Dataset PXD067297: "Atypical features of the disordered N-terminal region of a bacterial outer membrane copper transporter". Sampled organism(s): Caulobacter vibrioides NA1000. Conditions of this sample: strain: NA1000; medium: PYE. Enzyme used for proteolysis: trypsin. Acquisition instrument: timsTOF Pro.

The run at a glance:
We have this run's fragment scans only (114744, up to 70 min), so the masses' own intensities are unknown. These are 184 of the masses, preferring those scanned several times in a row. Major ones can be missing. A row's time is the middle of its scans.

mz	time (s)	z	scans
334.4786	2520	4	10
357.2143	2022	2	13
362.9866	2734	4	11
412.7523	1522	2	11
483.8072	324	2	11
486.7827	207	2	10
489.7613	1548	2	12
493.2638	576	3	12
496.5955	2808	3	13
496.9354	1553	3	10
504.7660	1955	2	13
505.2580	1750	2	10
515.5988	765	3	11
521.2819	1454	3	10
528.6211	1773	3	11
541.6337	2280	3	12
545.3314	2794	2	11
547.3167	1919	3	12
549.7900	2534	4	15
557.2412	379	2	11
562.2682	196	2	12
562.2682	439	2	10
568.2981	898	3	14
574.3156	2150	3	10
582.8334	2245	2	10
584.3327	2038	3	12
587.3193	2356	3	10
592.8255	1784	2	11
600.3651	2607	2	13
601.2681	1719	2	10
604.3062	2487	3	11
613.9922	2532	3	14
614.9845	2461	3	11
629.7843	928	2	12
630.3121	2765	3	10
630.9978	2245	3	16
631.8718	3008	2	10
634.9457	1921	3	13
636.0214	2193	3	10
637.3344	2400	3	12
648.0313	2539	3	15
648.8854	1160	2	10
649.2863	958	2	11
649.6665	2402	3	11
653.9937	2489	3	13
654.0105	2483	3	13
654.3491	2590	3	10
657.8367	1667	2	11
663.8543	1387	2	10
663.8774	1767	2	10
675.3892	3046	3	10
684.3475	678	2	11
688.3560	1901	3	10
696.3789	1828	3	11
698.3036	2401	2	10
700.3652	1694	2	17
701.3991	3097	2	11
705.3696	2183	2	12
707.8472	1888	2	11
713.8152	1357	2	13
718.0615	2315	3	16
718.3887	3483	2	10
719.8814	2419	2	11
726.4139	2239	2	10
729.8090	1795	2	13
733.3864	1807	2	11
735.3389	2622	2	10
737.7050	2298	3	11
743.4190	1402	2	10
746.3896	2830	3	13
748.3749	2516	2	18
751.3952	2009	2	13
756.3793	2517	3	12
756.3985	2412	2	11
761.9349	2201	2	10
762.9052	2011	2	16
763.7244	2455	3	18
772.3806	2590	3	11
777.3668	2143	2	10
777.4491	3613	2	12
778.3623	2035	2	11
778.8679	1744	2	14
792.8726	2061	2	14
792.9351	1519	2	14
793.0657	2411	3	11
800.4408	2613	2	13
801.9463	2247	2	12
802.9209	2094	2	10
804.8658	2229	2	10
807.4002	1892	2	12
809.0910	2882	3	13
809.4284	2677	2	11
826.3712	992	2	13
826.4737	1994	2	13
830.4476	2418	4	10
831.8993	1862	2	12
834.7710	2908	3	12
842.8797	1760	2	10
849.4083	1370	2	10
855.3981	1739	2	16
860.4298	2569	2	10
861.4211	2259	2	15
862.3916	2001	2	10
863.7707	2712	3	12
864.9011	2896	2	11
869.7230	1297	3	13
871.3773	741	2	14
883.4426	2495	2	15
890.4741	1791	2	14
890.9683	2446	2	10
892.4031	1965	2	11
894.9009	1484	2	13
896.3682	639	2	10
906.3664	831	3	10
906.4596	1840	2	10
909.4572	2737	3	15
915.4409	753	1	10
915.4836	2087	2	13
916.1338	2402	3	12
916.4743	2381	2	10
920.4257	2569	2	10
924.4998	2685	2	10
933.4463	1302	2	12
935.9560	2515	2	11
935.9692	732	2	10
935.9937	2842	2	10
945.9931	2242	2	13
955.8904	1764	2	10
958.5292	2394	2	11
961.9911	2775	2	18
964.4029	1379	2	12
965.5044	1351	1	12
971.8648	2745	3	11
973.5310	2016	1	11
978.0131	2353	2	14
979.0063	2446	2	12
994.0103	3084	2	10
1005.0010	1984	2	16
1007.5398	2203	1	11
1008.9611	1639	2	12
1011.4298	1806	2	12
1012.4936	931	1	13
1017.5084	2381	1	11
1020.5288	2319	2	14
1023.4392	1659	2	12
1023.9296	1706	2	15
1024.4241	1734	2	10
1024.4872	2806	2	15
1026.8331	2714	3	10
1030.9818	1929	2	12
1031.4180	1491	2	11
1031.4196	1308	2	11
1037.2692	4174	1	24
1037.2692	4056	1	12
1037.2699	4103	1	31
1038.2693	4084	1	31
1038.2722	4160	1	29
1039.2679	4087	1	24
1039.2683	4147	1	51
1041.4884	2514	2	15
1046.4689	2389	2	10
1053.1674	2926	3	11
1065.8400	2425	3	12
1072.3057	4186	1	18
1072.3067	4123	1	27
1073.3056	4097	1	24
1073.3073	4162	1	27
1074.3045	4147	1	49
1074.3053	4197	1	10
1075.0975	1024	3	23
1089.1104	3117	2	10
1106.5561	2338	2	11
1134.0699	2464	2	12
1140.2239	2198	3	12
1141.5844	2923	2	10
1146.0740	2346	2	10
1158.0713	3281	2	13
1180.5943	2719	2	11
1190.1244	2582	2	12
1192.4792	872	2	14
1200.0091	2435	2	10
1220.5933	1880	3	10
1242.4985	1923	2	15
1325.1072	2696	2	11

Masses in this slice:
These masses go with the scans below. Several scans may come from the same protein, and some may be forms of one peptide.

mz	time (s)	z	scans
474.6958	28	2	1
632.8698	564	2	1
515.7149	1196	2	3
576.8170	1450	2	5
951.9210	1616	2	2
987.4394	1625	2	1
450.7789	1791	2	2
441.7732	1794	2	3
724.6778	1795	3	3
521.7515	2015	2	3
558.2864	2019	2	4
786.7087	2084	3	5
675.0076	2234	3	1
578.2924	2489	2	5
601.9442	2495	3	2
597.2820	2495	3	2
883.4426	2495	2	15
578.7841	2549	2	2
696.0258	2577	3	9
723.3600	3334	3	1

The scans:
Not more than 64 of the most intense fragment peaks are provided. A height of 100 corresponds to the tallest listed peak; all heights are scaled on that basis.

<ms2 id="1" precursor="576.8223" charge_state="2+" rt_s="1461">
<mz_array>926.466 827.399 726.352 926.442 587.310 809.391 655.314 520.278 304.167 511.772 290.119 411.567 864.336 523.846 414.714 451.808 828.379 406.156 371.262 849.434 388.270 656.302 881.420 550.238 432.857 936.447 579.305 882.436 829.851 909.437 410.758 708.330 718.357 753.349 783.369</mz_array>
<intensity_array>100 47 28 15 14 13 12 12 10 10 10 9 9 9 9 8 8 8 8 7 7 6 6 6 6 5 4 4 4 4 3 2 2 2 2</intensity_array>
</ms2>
Assignment: LIVTADDHLR (confident)
Source protein: Succinate--CoA ligase [ADP-forming] subunit beta (sucC, B8GYZ1)
Fragment matches: {"655.314": "y5", "726.352": "y6", "827.399": "y7", "926.466": "y8", "520.278": "y9²⁺", "809.391": "y7-H2O", "909.437": "y8-NH3"}

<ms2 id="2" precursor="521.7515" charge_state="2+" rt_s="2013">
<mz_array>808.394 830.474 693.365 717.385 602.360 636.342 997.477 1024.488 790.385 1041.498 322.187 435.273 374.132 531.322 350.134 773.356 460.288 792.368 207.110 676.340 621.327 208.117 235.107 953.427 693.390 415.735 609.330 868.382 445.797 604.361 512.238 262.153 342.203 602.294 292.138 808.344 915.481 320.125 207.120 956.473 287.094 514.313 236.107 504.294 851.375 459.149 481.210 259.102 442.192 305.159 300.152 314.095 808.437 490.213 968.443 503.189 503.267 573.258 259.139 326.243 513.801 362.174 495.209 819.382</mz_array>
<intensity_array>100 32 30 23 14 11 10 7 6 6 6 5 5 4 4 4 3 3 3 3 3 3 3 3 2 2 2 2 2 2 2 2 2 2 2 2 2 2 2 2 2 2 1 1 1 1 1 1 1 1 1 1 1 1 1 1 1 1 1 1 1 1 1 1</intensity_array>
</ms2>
Assignment: SFDGNSLFR (confident)
Source protein: Succinate--CoA ligase [ADP-forming] subunit beta (sucC, B8GYZ1)
Fragment matches: {"322.187": "y2", "435.273": "y3", "636.342": "y5", "693.365": "y6", "808.394": "y7", "235.107": "b2", "350.134": "b3", "868.382": "b8", "305.159": "y2-NH3", "504.294": "y4-H2O", "676.340": "y6-NH3", "790.385": "y7-H2O", "503.189": "b5-H2O", "207.110": "a2", "259.102": "internal GNS", "320.125": "internal FDG", "374.132": "internal DGNS"}

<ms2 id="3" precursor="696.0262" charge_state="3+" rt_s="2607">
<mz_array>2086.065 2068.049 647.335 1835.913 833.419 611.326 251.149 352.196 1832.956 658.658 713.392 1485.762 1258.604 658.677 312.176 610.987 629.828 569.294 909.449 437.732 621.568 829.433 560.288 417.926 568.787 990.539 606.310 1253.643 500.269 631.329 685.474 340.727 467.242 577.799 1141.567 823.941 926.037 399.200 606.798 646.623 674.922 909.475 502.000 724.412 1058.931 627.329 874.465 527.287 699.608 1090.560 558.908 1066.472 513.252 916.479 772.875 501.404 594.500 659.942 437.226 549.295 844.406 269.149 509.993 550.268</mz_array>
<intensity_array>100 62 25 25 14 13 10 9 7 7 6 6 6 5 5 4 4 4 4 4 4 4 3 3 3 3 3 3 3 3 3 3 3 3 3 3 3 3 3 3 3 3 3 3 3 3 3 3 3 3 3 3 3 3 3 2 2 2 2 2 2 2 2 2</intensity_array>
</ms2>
Assignment: IHTFTIDPATGVWPTHHR (confident)
Source protein: Succinate--CoA ligase [ADP-forming] subunit beta (sucC, B8GYZ1)
Fragment matches: {"312.176": "y2", "647.335": "y5", "833.419": "y6", "1090.560": "y9", "629.828": "y11²⁺", "1835.913": "y16", "251.149": "b2", "352.196": "b3", "713.392": "b6", "549.295": "b10²⁺", "577.799": "b11²⁺", "1253.643": "b12", "627.329": "b12²⁺", "909.449": "y16-H2O²⁺", "568.787": "b11-H2O²⁺", "2086.065": "precursor", "569.294": "b11-H2O²⁺ isotope"}

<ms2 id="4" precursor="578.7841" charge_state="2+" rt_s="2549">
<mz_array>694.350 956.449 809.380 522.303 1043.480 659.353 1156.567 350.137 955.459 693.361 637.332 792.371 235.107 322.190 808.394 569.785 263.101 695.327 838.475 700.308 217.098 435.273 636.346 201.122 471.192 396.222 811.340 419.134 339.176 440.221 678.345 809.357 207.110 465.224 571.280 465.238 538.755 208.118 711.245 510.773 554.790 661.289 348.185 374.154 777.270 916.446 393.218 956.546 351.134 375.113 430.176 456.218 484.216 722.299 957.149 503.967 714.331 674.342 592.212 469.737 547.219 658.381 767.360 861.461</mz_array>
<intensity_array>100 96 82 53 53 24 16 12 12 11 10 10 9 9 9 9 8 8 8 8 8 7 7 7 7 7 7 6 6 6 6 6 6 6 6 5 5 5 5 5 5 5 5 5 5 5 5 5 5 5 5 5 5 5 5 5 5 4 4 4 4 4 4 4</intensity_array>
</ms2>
Assignment: LSFDGN(+0.98)SLFR (confident)
Source protein: Succinate--CoA ligase [ADP-forming] subunit beta (sucC, B8GYZ1)
Fragment matches: {"322.190": "y2", "435.273": "y3", "522.303": "y4", "637.332": "y5", "694.350": "y6", "809.380": "y7", "956.449": "y8", "1043.480": "y9", "201.122": "b2", "722.299": "b7", "569.785": "precursor-H2O²⁺", "1156.567": "precursor", "217.098": "internal SF-H2O", "235.107": "internal SF", "263.101": "internal FD", "350.137": "internal SFD", "375.113": "internal DGN(+0.98)S"}

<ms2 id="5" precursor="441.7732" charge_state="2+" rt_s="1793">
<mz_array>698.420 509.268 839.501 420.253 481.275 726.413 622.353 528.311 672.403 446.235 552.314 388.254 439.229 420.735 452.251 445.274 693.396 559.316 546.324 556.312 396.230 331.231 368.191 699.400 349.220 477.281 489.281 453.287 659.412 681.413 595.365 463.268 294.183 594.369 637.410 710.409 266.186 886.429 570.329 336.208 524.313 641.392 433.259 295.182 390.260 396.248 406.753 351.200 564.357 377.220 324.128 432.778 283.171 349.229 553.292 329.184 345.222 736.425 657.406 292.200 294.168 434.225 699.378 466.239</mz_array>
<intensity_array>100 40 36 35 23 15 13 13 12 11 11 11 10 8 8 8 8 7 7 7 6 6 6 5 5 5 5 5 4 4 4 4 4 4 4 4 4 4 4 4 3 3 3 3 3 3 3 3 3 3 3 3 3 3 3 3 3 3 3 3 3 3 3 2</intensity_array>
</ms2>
Assignment: none found

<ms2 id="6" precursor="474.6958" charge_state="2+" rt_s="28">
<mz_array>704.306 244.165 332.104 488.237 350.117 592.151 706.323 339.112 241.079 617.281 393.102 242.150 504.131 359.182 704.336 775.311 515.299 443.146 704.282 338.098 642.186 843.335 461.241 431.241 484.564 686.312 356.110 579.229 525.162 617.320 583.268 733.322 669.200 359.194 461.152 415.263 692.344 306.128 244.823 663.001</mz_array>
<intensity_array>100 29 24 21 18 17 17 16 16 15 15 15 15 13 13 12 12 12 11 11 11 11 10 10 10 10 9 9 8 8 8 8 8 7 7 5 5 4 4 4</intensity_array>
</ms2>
Assignment: DESEEDPK (confident)
Source protein: Succinate--CoA ligase [ADP-forming] subunit beta (sucC, B8GYZ1)
Fragment matches: {"244.165": "y2", "359.194": "y3", "488.237": "y4", "617.281": "y5", "704.306": "y6", "332.104": "b3", "461.152": "b4", "686.312": "y6-H2O", "443.146": "b4-H2O"}

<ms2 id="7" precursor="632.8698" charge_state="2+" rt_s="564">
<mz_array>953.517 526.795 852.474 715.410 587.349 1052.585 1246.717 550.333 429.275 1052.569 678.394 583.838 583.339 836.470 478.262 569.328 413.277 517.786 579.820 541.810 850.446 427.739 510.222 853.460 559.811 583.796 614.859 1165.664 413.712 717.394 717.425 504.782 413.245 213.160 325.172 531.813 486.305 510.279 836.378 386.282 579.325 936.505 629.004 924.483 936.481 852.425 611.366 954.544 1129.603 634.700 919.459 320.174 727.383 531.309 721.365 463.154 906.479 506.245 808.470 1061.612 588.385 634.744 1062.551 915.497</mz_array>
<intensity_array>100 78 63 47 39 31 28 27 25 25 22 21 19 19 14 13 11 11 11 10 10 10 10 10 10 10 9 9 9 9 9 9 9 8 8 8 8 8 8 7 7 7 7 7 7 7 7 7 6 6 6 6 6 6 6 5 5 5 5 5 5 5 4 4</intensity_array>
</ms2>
Assignment: VLVTHQTGPKGK (confident)
Source protein: Succinate--CoA ligase [ADP-forming] subunit beta (sucC, B8GYZ1)
Fragment matches: {"429.275": "y4", "486.305": "y5", "587.349": "y6", "715.410": "y7", "852.474": "y8", "953.517": "y9", "1052.585": "y10", "526.795": "y10²⁺", "1165.664": "y11", "583.339": "y11²⁺", "213.160": "b2", "413.277": "b4", "550.333": "b5", "678.394": "b6", "836.470": "b8", "1061.612": "b10", "531.309": "b10²⁺", "559.811": "b11²⁺", "936.481": "y9-NH3", "517.786": "y10-H2O²⁺", "915.497": "b9-H2O", "808.470": "a8", "583.838": "y11²⁺ isotope"}

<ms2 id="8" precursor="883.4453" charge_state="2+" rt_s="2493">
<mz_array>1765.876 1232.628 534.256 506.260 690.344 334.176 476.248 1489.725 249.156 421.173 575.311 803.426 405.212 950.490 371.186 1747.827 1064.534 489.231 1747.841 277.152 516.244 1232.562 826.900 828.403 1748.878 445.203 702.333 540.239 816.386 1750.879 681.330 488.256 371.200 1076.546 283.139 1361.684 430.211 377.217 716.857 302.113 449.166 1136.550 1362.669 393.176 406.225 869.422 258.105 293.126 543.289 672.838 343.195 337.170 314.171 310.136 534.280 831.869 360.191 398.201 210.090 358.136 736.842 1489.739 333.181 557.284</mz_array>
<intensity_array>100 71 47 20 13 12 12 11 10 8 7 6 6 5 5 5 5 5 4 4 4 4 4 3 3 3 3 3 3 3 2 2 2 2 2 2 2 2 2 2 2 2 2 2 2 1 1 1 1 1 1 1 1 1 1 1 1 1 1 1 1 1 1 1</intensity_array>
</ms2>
Assignment: LYGAEPANFLDVGGGASK (confident)
Source protein: Succinate--CoA ligase [ADP-forming] subunit beta (sucC, B8GYZ1)
Fragment matches: {"476.248": "y6", "575.311": "y7", "690.344": "y8", "803.426": "y9", "950.490": "y10", "1064.534": "y11", "1232.628": "y13", "1361.684": "y14", "681.330": "y14²⁺", "716.857": "y15²⁺", "1489.725": "y16", "826.900": "y17²⁺", "277.152": "b2", "334.176": "b3", "405.212": "b4", "534.256": "b5", "702.333": "b7", "816.386": "b8", "1076.546": "b10", "672.838": "y14-NH3²⁺", "736.842": "y16-NH3²⁺", "516.244": "b5-H2O", "249.156": "a2", "377.217": "a4", "506.260": "a5", "1765.876": "precursor", "283.139": "internal PAN", "421.173": "internal YGAE", "430.211": "internal PANF", "543.289": "internal PANFL"}

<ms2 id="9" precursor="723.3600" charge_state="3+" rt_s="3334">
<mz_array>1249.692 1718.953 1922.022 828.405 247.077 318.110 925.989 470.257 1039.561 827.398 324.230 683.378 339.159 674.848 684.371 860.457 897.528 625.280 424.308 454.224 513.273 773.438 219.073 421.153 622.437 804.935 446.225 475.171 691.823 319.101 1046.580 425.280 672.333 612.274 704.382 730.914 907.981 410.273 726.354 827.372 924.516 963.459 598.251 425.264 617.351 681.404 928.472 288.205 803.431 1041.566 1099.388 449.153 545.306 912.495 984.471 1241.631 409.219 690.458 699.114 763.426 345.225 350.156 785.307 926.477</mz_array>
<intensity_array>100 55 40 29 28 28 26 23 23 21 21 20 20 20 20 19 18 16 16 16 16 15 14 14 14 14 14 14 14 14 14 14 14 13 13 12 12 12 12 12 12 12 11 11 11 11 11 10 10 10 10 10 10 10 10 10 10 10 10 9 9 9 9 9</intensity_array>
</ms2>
Against scan 1, the neutral mass is about 1015.43 Da heavier. The peaks in common include that scan's y6, y7 and y8.
Assignment: DMAMLEIN(+0.98)PLIVTADDHLR (leaning)
Source protein: Succinate--CoA ligase [ADP-forming] subunit beta (sucC, B8GYZ1), if the peptide is right
Fragment matches: {"288.205": "y2", "425.264": "y3", "726.354": "y6", "827.398": "y7", "926.477": "y8", "1039.561": "y9", "1249.692": "y11", "860.457": "y15²⁺", "925.989": "y16²⁺", "1922.022": "y17", "247.077": "b2", "318.110": "b3", "449.153": "b4", "324.230": "internal PLI"}

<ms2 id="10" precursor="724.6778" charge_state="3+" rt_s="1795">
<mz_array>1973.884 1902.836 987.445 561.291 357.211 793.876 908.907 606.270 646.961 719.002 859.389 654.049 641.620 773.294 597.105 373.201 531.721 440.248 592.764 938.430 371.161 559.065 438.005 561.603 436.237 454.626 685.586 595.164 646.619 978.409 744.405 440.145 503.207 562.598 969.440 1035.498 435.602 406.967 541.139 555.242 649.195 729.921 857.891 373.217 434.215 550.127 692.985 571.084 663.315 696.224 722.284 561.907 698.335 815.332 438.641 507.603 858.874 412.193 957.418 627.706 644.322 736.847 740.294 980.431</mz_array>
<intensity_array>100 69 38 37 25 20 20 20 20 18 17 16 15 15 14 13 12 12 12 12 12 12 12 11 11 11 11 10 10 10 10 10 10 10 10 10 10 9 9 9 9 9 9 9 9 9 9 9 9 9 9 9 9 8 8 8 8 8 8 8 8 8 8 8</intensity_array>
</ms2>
Assignment: VVASTEGGMDIEDVAHSTPEK (leaning)
Source protein: Succinate--CoA ligase [ADP-forming] subunit beta (sucC, B8GYZ1), if the peptide is right
Fragment matches: {"373.201": "y3", "561.291": "y5", "698.335": "y6", "857.891": "y16²⁺", "1902.836": "y18", "1973.884": "y19", "987.445": "y19²⁺", "357.211": "b4", "644.322": "b7", "440.248": "b5-H2O", "719.002": "precursor-NH3³⁺"}

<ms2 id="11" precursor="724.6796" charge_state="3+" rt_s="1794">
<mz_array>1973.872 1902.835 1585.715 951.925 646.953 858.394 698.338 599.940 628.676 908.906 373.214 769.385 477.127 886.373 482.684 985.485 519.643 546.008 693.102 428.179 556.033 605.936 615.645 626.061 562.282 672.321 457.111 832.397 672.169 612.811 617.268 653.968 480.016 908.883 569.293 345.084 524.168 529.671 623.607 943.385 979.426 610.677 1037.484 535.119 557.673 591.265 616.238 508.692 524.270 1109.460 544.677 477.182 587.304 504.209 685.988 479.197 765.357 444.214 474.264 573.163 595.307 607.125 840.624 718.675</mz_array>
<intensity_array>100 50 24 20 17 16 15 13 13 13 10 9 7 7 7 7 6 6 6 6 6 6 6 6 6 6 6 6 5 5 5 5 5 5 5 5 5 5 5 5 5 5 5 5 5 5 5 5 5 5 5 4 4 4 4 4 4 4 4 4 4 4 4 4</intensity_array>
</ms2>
Assignment: VVASTEGGMDIEDVAHSTPEK (fairly confident)
Source protein: Succinate--CoA ligase [ADP-forming] subunit beta (sucC, B8GYZ1)
Fragment matches: {"373.214": "y3", "474.264": "y4", "698.338": "y6", "769.385": "y7", "1585.715": "y15", "1902.835": "y18", "951.925": "y18²⁺", "1973.872": "y19", "587.304": "b6", "832.397": "b9", "569.293": "b6-H2O", "718.675": "precursor-H2O³⁺"}

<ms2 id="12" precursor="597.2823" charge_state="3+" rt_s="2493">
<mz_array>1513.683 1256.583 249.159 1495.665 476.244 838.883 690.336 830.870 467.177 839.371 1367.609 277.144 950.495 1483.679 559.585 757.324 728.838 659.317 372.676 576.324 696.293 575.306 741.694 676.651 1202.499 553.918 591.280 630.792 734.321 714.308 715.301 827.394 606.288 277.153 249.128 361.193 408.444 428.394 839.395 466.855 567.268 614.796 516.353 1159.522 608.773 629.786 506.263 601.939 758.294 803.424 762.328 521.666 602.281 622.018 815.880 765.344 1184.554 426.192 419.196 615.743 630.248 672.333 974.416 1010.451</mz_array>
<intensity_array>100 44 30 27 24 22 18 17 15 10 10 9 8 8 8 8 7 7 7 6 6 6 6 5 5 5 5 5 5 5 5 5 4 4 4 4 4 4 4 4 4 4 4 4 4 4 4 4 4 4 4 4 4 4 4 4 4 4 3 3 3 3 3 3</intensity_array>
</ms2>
Relative to scan 8, the neutral mass is about 23.95 Da heavier. Recurring here: that scan's b2, y6 and y7. Moved by the same mass, divided by the ion's charge: that scan's y8 to 714.308, y9 to 827.394, y13 to 1256.583, y15²⁺ to 728.838, y16 to 1513.683.
Assignment: LYGAEPANFLDVGGGASK, carrying an aluminium ion in place of three protons (+23.958 Da) at an undetermined site (fairly confident)
Source protein: Succinate--CoA ligase [ADP-forming] subunit beta (sucC, B8GYZ1)
Fragment matches: {"476.244": "y6", "575.306": "y7", "714.308": "y8", "827.394": "y9", "1159.522": "y12", "1256.583": "y13", "728.838": "y15²⁺", "1513.683": "y16", "838.883": "y17²⁺", "559.585": "y17³⁺", "277.153": "b2", "696.293": "y8-H2O", "1367.609": "y14-H2O", "1495.665": "y16-H2O", "249.159": "a2", "591.280": "precursor-H2O³⁺"}

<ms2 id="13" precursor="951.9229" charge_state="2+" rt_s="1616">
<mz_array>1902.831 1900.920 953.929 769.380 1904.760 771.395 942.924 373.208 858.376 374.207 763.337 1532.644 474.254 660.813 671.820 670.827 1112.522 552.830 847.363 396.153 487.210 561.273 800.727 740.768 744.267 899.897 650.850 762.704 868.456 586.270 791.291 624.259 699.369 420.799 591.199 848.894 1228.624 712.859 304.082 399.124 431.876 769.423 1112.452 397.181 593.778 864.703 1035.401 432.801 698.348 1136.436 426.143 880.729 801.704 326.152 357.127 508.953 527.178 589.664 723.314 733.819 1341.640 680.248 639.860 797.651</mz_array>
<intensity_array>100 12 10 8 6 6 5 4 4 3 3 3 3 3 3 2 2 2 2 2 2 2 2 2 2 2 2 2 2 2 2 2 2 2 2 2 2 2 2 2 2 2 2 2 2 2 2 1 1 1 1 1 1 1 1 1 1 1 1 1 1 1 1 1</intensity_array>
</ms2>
Against scan 11, the neutral mass is about 269.19 Da lighter. The peaks in common include scan 11's y3, y4, y6 and y7.
Assignment: STEGGMDIEDVAHSTPEK (fairly confident)
Source protein: Succinate--CoA ligase [ADP-forming] subunit beta (sucC, B8GYZ1)
Fragment matches: {"373.208": "y3", "474.254": "y4", "698.348": "y6", "769.380": "y7", "868.456": "y8", "1112.522": "y10", "670.827": "y12²⁺", "1035.401": "b10", "848.894": "y16-H2O²⁺", "899.897": "y17-NH3²⁺", "942.924": "precursor-H2O²⁺", "1902.831": "precursor"}

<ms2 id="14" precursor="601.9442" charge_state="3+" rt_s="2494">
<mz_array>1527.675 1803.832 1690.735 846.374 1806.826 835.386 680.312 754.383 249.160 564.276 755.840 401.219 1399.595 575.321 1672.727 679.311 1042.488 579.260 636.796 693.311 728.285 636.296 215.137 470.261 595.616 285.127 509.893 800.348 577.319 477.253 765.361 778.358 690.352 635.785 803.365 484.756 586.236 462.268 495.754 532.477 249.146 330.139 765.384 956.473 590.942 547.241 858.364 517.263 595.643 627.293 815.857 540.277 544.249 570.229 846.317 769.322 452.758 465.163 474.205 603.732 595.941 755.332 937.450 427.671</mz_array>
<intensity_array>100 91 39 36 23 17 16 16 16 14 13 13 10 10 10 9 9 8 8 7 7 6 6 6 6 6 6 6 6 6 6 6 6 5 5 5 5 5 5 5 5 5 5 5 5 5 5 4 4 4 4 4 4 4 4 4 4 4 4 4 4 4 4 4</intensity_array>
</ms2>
Assignment: unassigned

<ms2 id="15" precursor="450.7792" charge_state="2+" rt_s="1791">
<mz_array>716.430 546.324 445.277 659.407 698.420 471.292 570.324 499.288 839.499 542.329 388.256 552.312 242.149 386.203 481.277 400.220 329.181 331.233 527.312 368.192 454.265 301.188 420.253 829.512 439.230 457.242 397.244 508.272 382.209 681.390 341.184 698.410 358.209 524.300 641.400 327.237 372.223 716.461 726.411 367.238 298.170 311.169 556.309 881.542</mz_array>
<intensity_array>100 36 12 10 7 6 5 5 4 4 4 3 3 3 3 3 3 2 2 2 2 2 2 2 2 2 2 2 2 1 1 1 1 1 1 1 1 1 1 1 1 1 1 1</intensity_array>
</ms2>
Assignment: ALGLTGGLAK (confident)
Source protein: Succinate--CoA ligase [ADP-forming] subunit beta (sucC, B8GYZ1)
Fragment matches: {"331.233": "y3", "388.256": "y4", "445.277": "y5", "546.324": "y6", "659.407": "y7", "716.430": "y8", "829.512": "y9", "242.149": "b3", "570.324": "b7", "641.400": "y7-H2O", "698.420": "y8-H2O", "552.312": "b7-H2O", "542.329": "a7", "329.181": "internal GLTG"}

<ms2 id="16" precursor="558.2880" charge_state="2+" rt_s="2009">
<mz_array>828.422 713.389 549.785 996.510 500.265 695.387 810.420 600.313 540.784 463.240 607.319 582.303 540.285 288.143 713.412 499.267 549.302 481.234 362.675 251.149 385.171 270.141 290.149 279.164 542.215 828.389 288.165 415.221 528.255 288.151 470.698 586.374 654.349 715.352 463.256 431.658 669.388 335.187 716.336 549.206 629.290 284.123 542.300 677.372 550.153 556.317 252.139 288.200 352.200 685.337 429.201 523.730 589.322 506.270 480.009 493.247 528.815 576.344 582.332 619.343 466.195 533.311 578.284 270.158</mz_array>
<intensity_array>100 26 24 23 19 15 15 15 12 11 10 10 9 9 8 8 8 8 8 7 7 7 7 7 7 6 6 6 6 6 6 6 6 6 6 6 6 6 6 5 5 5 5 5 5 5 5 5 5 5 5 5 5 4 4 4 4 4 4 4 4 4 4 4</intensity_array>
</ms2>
Against scan 3, this peptide measures about 970.50 Da lighter. The peaks in common include scan 3's b2, b3 and b6.
Assignment: IHTFTIDPAT (confident)
Source protein: Succinate--CoA ligase [ADP-forming] subunit beta (sucC, B8GYZ1)
Fragment matches: {"288.151": "y3", "251.149": "b2", "352.200": "b3", "499.267": "b4", "600.313": "b5", "713.389": "b6", "828.422": "b7", "463.240": "b8²⁺", "996.510": "b9", "270.141": "y3-H2O", "385.171": "y4-H2O", "582.303": "b5-H2O", "695.387": "b6-H2O", "810.420": "b7-H2O", "284.123": "internal DPA", "463.256": "internal TFTI"}

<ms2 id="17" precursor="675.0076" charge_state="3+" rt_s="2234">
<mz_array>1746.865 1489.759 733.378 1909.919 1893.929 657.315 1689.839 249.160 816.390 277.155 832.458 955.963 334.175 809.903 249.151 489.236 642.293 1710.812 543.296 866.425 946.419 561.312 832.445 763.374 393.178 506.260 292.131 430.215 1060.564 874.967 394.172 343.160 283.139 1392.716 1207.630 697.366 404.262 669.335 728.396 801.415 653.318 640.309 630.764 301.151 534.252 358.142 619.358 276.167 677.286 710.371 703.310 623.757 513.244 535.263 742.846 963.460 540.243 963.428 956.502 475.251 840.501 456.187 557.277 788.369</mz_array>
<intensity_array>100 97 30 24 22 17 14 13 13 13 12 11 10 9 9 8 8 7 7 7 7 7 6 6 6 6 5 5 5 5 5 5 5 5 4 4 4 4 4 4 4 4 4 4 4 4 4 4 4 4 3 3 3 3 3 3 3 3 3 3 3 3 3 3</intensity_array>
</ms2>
Against scan 8, the neutral mass is about 257.12 Da heavier. The peaks in common include that scan's b2, b3, b5 and b8. Shifted by that mass, divided by the ion's charge: that scan's y6 to 733.378 (y8 here), y9 to 1060.564 (y11 here), y10 to 1207.630 (y12 here), y13 to 1489.759 (y15 here), y14²⁺ to 809.903 (y16²⁺ here).
Assignment: LYGAEPANFLDVGGGASKEK (confident)
Source protein: Succinate--CoA ligase [ADP-forming] subunit beta (sucC, B8GYZ1)
Fragment matches: {"733.378": "y8", "832.458": "y9", "1060.564": "y11", "1207.630": "y12", "1392.716": "y14", "1489.759": "y15", "809.903": "y16²⁺", "1689.839": "y17", "1746.865": "y18", "1909.919": "y19", "277.155": "b2", "334.175": "b3", "534.252": "b5", "816.390": "b8", "963.460": "b9", "946.419": "b9-NH3", "249.160": "a2", "506.260": "a5", "669.335": "precursor-NH3³⁺", "283.139": "internal PAN", "292.131": "internal YGA", "475.251": "internal FLDV", "543.296": "internal PANFL"}

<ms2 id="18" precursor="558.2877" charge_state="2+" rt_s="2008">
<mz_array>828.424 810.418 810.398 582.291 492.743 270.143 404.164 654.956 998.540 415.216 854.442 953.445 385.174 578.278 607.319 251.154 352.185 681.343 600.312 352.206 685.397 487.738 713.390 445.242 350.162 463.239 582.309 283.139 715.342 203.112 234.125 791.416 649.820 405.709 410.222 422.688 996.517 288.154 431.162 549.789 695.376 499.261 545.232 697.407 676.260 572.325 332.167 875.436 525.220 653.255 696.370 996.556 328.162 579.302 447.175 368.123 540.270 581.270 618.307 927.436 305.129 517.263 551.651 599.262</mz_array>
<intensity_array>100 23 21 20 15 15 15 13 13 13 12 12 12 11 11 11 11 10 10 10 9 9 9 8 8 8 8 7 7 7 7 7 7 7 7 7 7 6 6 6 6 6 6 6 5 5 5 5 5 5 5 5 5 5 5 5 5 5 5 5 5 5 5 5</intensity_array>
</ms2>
Same precursor as scan 16 and at about the same time. Recurring here: scan 16's b2, b4, b5, b6, b7, b8²⁺, b9 and y3.
Assignment: IHTFTIDPAT (confident)
Source protein: Succinate--CoA ligase [ADP-forming] subunit beta (sucC, B8GYZ1)
Fragment matches: {"288.154": "y3", "251.154": "b2", "499.261": "b4", "600.312": "b5", "713.390": "b6", "828.424": "b7", "463.239": "b8²⁺", "996.517": "b9", "270.143": "y3-H2O", "385.174": "y4-H2O", "492.743": "y9-H2O²⁺", "582.309": "b5-H2O", "695.376": "b6-H2O", "810.418": "b7-H2O", "405.709": "b7-H2O²⁺", "685.397": "a6"}

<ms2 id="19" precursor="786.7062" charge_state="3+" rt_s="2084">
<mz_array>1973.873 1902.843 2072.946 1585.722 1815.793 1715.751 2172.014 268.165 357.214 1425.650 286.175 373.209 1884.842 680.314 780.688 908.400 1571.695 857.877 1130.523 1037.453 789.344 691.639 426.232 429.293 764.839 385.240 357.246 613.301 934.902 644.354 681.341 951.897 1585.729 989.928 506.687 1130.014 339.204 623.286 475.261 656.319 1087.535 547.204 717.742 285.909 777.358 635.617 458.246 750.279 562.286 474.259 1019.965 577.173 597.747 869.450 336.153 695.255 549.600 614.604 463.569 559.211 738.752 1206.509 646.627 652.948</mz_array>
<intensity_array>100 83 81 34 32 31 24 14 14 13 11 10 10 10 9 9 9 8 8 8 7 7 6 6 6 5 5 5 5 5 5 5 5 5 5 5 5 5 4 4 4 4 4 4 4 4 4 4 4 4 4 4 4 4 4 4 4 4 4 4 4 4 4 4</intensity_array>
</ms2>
Compared with scan 11, the neutral mass is about 186.08 Da heavier. Shared peaks include scan 11's y3, y4, y15, y18 and y19.
Assignment: VSVVASTEGGMDIEDVAHSTPEK (confident)
Source protein: Succinate--CoA ligase [ADP-forming] subunit beta (sucC, B8GYZ1)
Fragment matches: {"373.209": "y3", "474.259": "y4", "613.301": "y11²⁺", "764.839": "y14²⁺", "1585.722": "y15", "857.877": "y16²⁺", "1815.793": "y17", "908.400": "y17²⁺", "1902.843": "y18", "1973.873": "y19", "2072.946": "y20", "2172.014": "y21", "1130.014": "y22²⁺", "286.175": "b3", "385.240": "b4", "644.354": "b7", "1884.842": "b19", "268.165": "b3-H2O", "869.450": "b10-H2O", "1571.695": "b16-H2O", "357.246": "a4", "780.688": "precursor-H2O³⁺", "1130.523": "y22²⁺ isotope"}

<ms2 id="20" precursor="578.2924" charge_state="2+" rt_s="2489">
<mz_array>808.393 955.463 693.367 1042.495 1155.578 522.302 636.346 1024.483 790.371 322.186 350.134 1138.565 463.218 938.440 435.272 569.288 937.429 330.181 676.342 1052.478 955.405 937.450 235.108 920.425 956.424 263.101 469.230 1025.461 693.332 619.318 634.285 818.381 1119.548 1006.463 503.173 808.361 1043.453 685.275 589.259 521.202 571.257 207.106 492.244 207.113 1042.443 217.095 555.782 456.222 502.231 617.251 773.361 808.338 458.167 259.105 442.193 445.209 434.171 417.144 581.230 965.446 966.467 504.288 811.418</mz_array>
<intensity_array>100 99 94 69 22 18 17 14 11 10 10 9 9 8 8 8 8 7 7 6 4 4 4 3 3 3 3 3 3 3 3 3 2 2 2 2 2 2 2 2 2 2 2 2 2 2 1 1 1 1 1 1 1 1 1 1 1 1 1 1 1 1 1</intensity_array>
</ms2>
Compared with scan 4, the neutral mass is about 0.98 Da lighter. The peaks in common include scan 4's y2, y3 and y4. Shifted by that mass: that scan's y5 to 636.346, y6 to 693.367, y7 to 808.393, y8 to 955.463, y9 to 1042.495.
Assignment: LSFDGNSLFR (confident)
Source protein: Succinate--CoA ligase [ADP-forming] subunit beta (sucC, B8GYZ1)
Fragment matches: {"322.186": "y2", "435.272": "y3", "522.302": "y4", "636.346": "y5", "693.367": "y6", "808.393": "y7", "955.463": "y8", "1042.495": "y9", "463.218": "b4", "634.285": "b6", "504.288": "y4-H2O", "619.318": "y5-NH3", "676.342": "y6-NH3", "937.450": "y8-H2O", "938.440": "y8-NH3", "469.230": "y8-H2O²⁺", "1024.483": "y9-H2O", "1025.461": "y9-NH3", "330.181": "b3-H2O", "445.209": "b4-H2O", "502.231": "b5-H2O", "617.251": "b6-NH3", "569.288": "precursor-H2O²⁺", "1155.578": "precursor", "207.113": "internal SF-CO", "217.095": "internal SF-H2O", "235.108": "internal SF", "259.105": "internal GNS", "263.101": "internal FD", "350.134": "internal SFD"}

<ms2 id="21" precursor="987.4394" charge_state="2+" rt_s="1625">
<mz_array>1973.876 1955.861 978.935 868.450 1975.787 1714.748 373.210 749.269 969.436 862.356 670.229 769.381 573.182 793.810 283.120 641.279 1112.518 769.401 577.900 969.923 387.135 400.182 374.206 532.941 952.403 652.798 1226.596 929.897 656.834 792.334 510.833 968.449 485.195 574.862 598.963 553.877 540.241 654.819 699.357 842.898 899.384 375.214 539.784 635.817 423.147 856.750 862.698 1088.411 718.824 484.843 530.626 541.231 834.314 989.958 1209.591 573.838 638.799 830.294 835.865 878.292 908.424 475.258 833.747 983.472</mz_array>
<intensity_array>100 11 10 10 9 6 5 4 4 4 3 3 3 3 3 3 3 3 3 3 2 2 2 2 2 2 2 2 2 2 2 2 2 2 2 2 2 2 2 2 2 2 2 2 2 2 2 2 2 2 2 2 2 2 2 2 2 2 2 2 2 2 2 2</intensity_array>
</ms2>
Relative to scan 13, the neutral mass is about 71.03 Da heavier. The peaks in common include scan 13's y3, y7, y8 and y10.
Assignment: ASTEGGMDIEDVAHSTPEK (fairly confident)
Source protein: Succinate--CoA ligase [ADP-forming] subunit beta (sucC, B8GYZ1)
Fragment matches: {"373.210": "y3", "769.381": "y7", "868.450": "y8", "983.472": "y9", "1112.518": "y10", "1714.748": "y16", "749.269": "b8", "862.356": "b9", "899.384": "y17-H2O²⁺", "485.195": "b6-H2O", "1088.411": "b11-H2O", "792.334": "b16-H2O²⁺", "978.935": "precursor-NH3²⁺", "1973.876": "precursor"}

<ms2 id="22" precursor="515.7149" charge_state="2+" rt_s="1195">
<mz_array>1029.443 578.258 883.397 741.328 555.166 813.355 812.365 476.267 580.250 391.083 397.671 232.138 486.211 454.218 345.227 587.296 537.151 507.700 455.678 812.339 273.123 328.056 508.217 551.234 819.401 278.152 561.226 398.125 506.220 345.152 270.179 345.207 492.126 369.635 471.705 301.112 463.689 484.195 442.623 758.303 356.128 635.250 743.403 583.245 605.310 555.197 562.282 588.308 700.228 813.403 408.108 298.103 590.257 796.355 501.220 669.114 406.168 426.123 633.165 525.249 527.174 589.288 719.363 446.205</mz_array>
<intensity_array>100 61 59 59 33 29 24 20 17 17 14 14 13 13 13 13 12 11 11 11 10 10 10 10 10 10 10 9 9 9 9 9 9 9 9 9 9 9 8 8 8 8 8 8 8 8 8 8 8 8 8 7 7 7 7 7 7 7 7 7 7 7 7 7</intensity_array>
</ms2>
Assignment: SNAEEMLGR + an aluminium ion in place of three protons (+23.958 Da) (site open) (fairly confident)
Source protein: Succinate--CoA ligase [ADP-forming] subunit beta (sucC, B8GYZ1)
Fragment matches: {"232.138": "y2", "345.227": "y3", "476.267": "y4", "605.310": "y5", "758.303": "y6", "273.123": "b3", "426.123": "b4", "555.166": "b5", "587.296": "y5-H2O", "406.168": "y7-H2O²⁺", "463.689": "y8-NH3²⁺", "408.108": "b4-H2O", "537.151": "b5-H2O", "398.125": "a4", "527.174": "a5"}

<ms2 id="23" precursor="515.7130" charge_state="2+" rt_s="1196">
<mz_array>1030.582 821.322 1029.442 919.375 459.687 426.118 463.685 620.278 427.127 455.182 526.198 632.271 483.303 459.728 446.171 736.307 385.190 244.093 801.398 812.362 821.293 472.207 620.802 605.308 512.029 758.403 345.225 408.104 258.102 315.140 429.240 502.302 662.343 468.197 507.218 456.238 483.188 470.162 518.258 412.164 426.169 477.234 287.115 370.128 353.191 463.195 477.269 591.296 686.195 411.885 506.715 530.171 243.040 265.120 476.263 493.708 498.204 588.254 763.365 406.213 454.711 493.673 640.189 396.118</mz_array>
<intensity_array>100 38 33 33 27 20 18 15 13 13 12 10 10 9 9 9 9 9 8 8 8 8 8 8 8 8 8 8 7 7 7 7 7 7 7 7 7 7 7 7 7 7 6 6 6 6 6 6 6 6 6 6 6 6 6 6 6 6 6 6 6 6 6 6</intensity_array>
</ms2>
Assignment: SNAEEMLGR with an aluminium ion in place of three protons (+23.958 Da) (unlocalised) (doubtful)
Source protein: Succinate--CoA ligase [ADP-forming] subunit beta (sucC, B8GYZ1), if the peptide is right
Fragment matches: {"345.225": "y3", "476.263": "y4", "605.308": "y5", "426.118": "b4", "686.195": "b6", "463.195": "y8-H2O²⁺", "463.685": "y8-NH3²⁺", "408.104": "b4-H2O", "506.715": "precursor-H2O²⁺", "507.218": "precursor-H2O²⁺ isotope"}

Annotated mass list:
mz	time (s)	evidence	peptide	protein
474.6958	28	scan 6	DESEEDPK	sucC
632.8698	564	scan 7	VLVTHQTGPKGK	sucC
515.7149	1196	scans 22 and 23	SNAEEMLGR with an aluminium ion in place of three protons (+23.958 Da); the site is not settled	sucC
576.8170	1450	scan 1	LIVTADDHLR	sucC
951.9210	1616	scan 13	STEGGMDIEDVAHSTPEK	sucC
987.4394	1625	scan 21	ASTEGGMDIEDVAHSTPEK	sucC
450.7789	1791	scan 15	ALGLTGGLAK	sucC
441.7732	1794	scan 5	unassigned	-
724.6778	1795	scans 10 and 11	VVASTEGGMDIEDVAHSTPEK	sucC
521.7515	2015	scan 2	SFDGNSLFR	sucC
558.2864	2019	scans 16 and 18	IHTFTIDPAT	sucC
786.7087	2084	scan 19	VSVVASTEGGMDIEDVAHSTPEK	sucC
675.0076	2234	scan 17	LYGAEPANFLDVGGGASKEK	sucC
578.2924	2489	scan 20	LSFDGNSLFR	sucC
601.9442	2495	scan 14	unassigned	-
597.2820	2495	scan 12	LYGAEPANFLDVGGGASK + an aluminium ion in place of three protons (+23.958 Da) (site open)	sucC
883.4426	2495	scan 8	LYGAEPANFLDVGGGASK	sucC
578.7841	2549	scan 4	LSFDGN(+0.98)SLFR	sucC
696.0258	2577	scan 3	IHTFTIDPATGVWPTHHR	sucC
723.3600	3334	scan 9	DMAMLEIN(+0.98)PLIVTADDHLR (uncertain)	sucC, if the peptide is right

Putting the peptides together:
- Scans 1, 2, 3, 4, 6, 7, 8, 11, 12, 13, 15, 16, 17, 18, 19, 20, 21 and 22: 15 peptides of Succinate--CoA ligase [ADP-forming] subunit beta (sucC, B8GYZ1). These scans cover residues 81-101, 131-171, 176-185, 211-220, 226-235, 244-251 and 288-307 of its 399 residues. Scans 9, 10 and 23 may belong here too.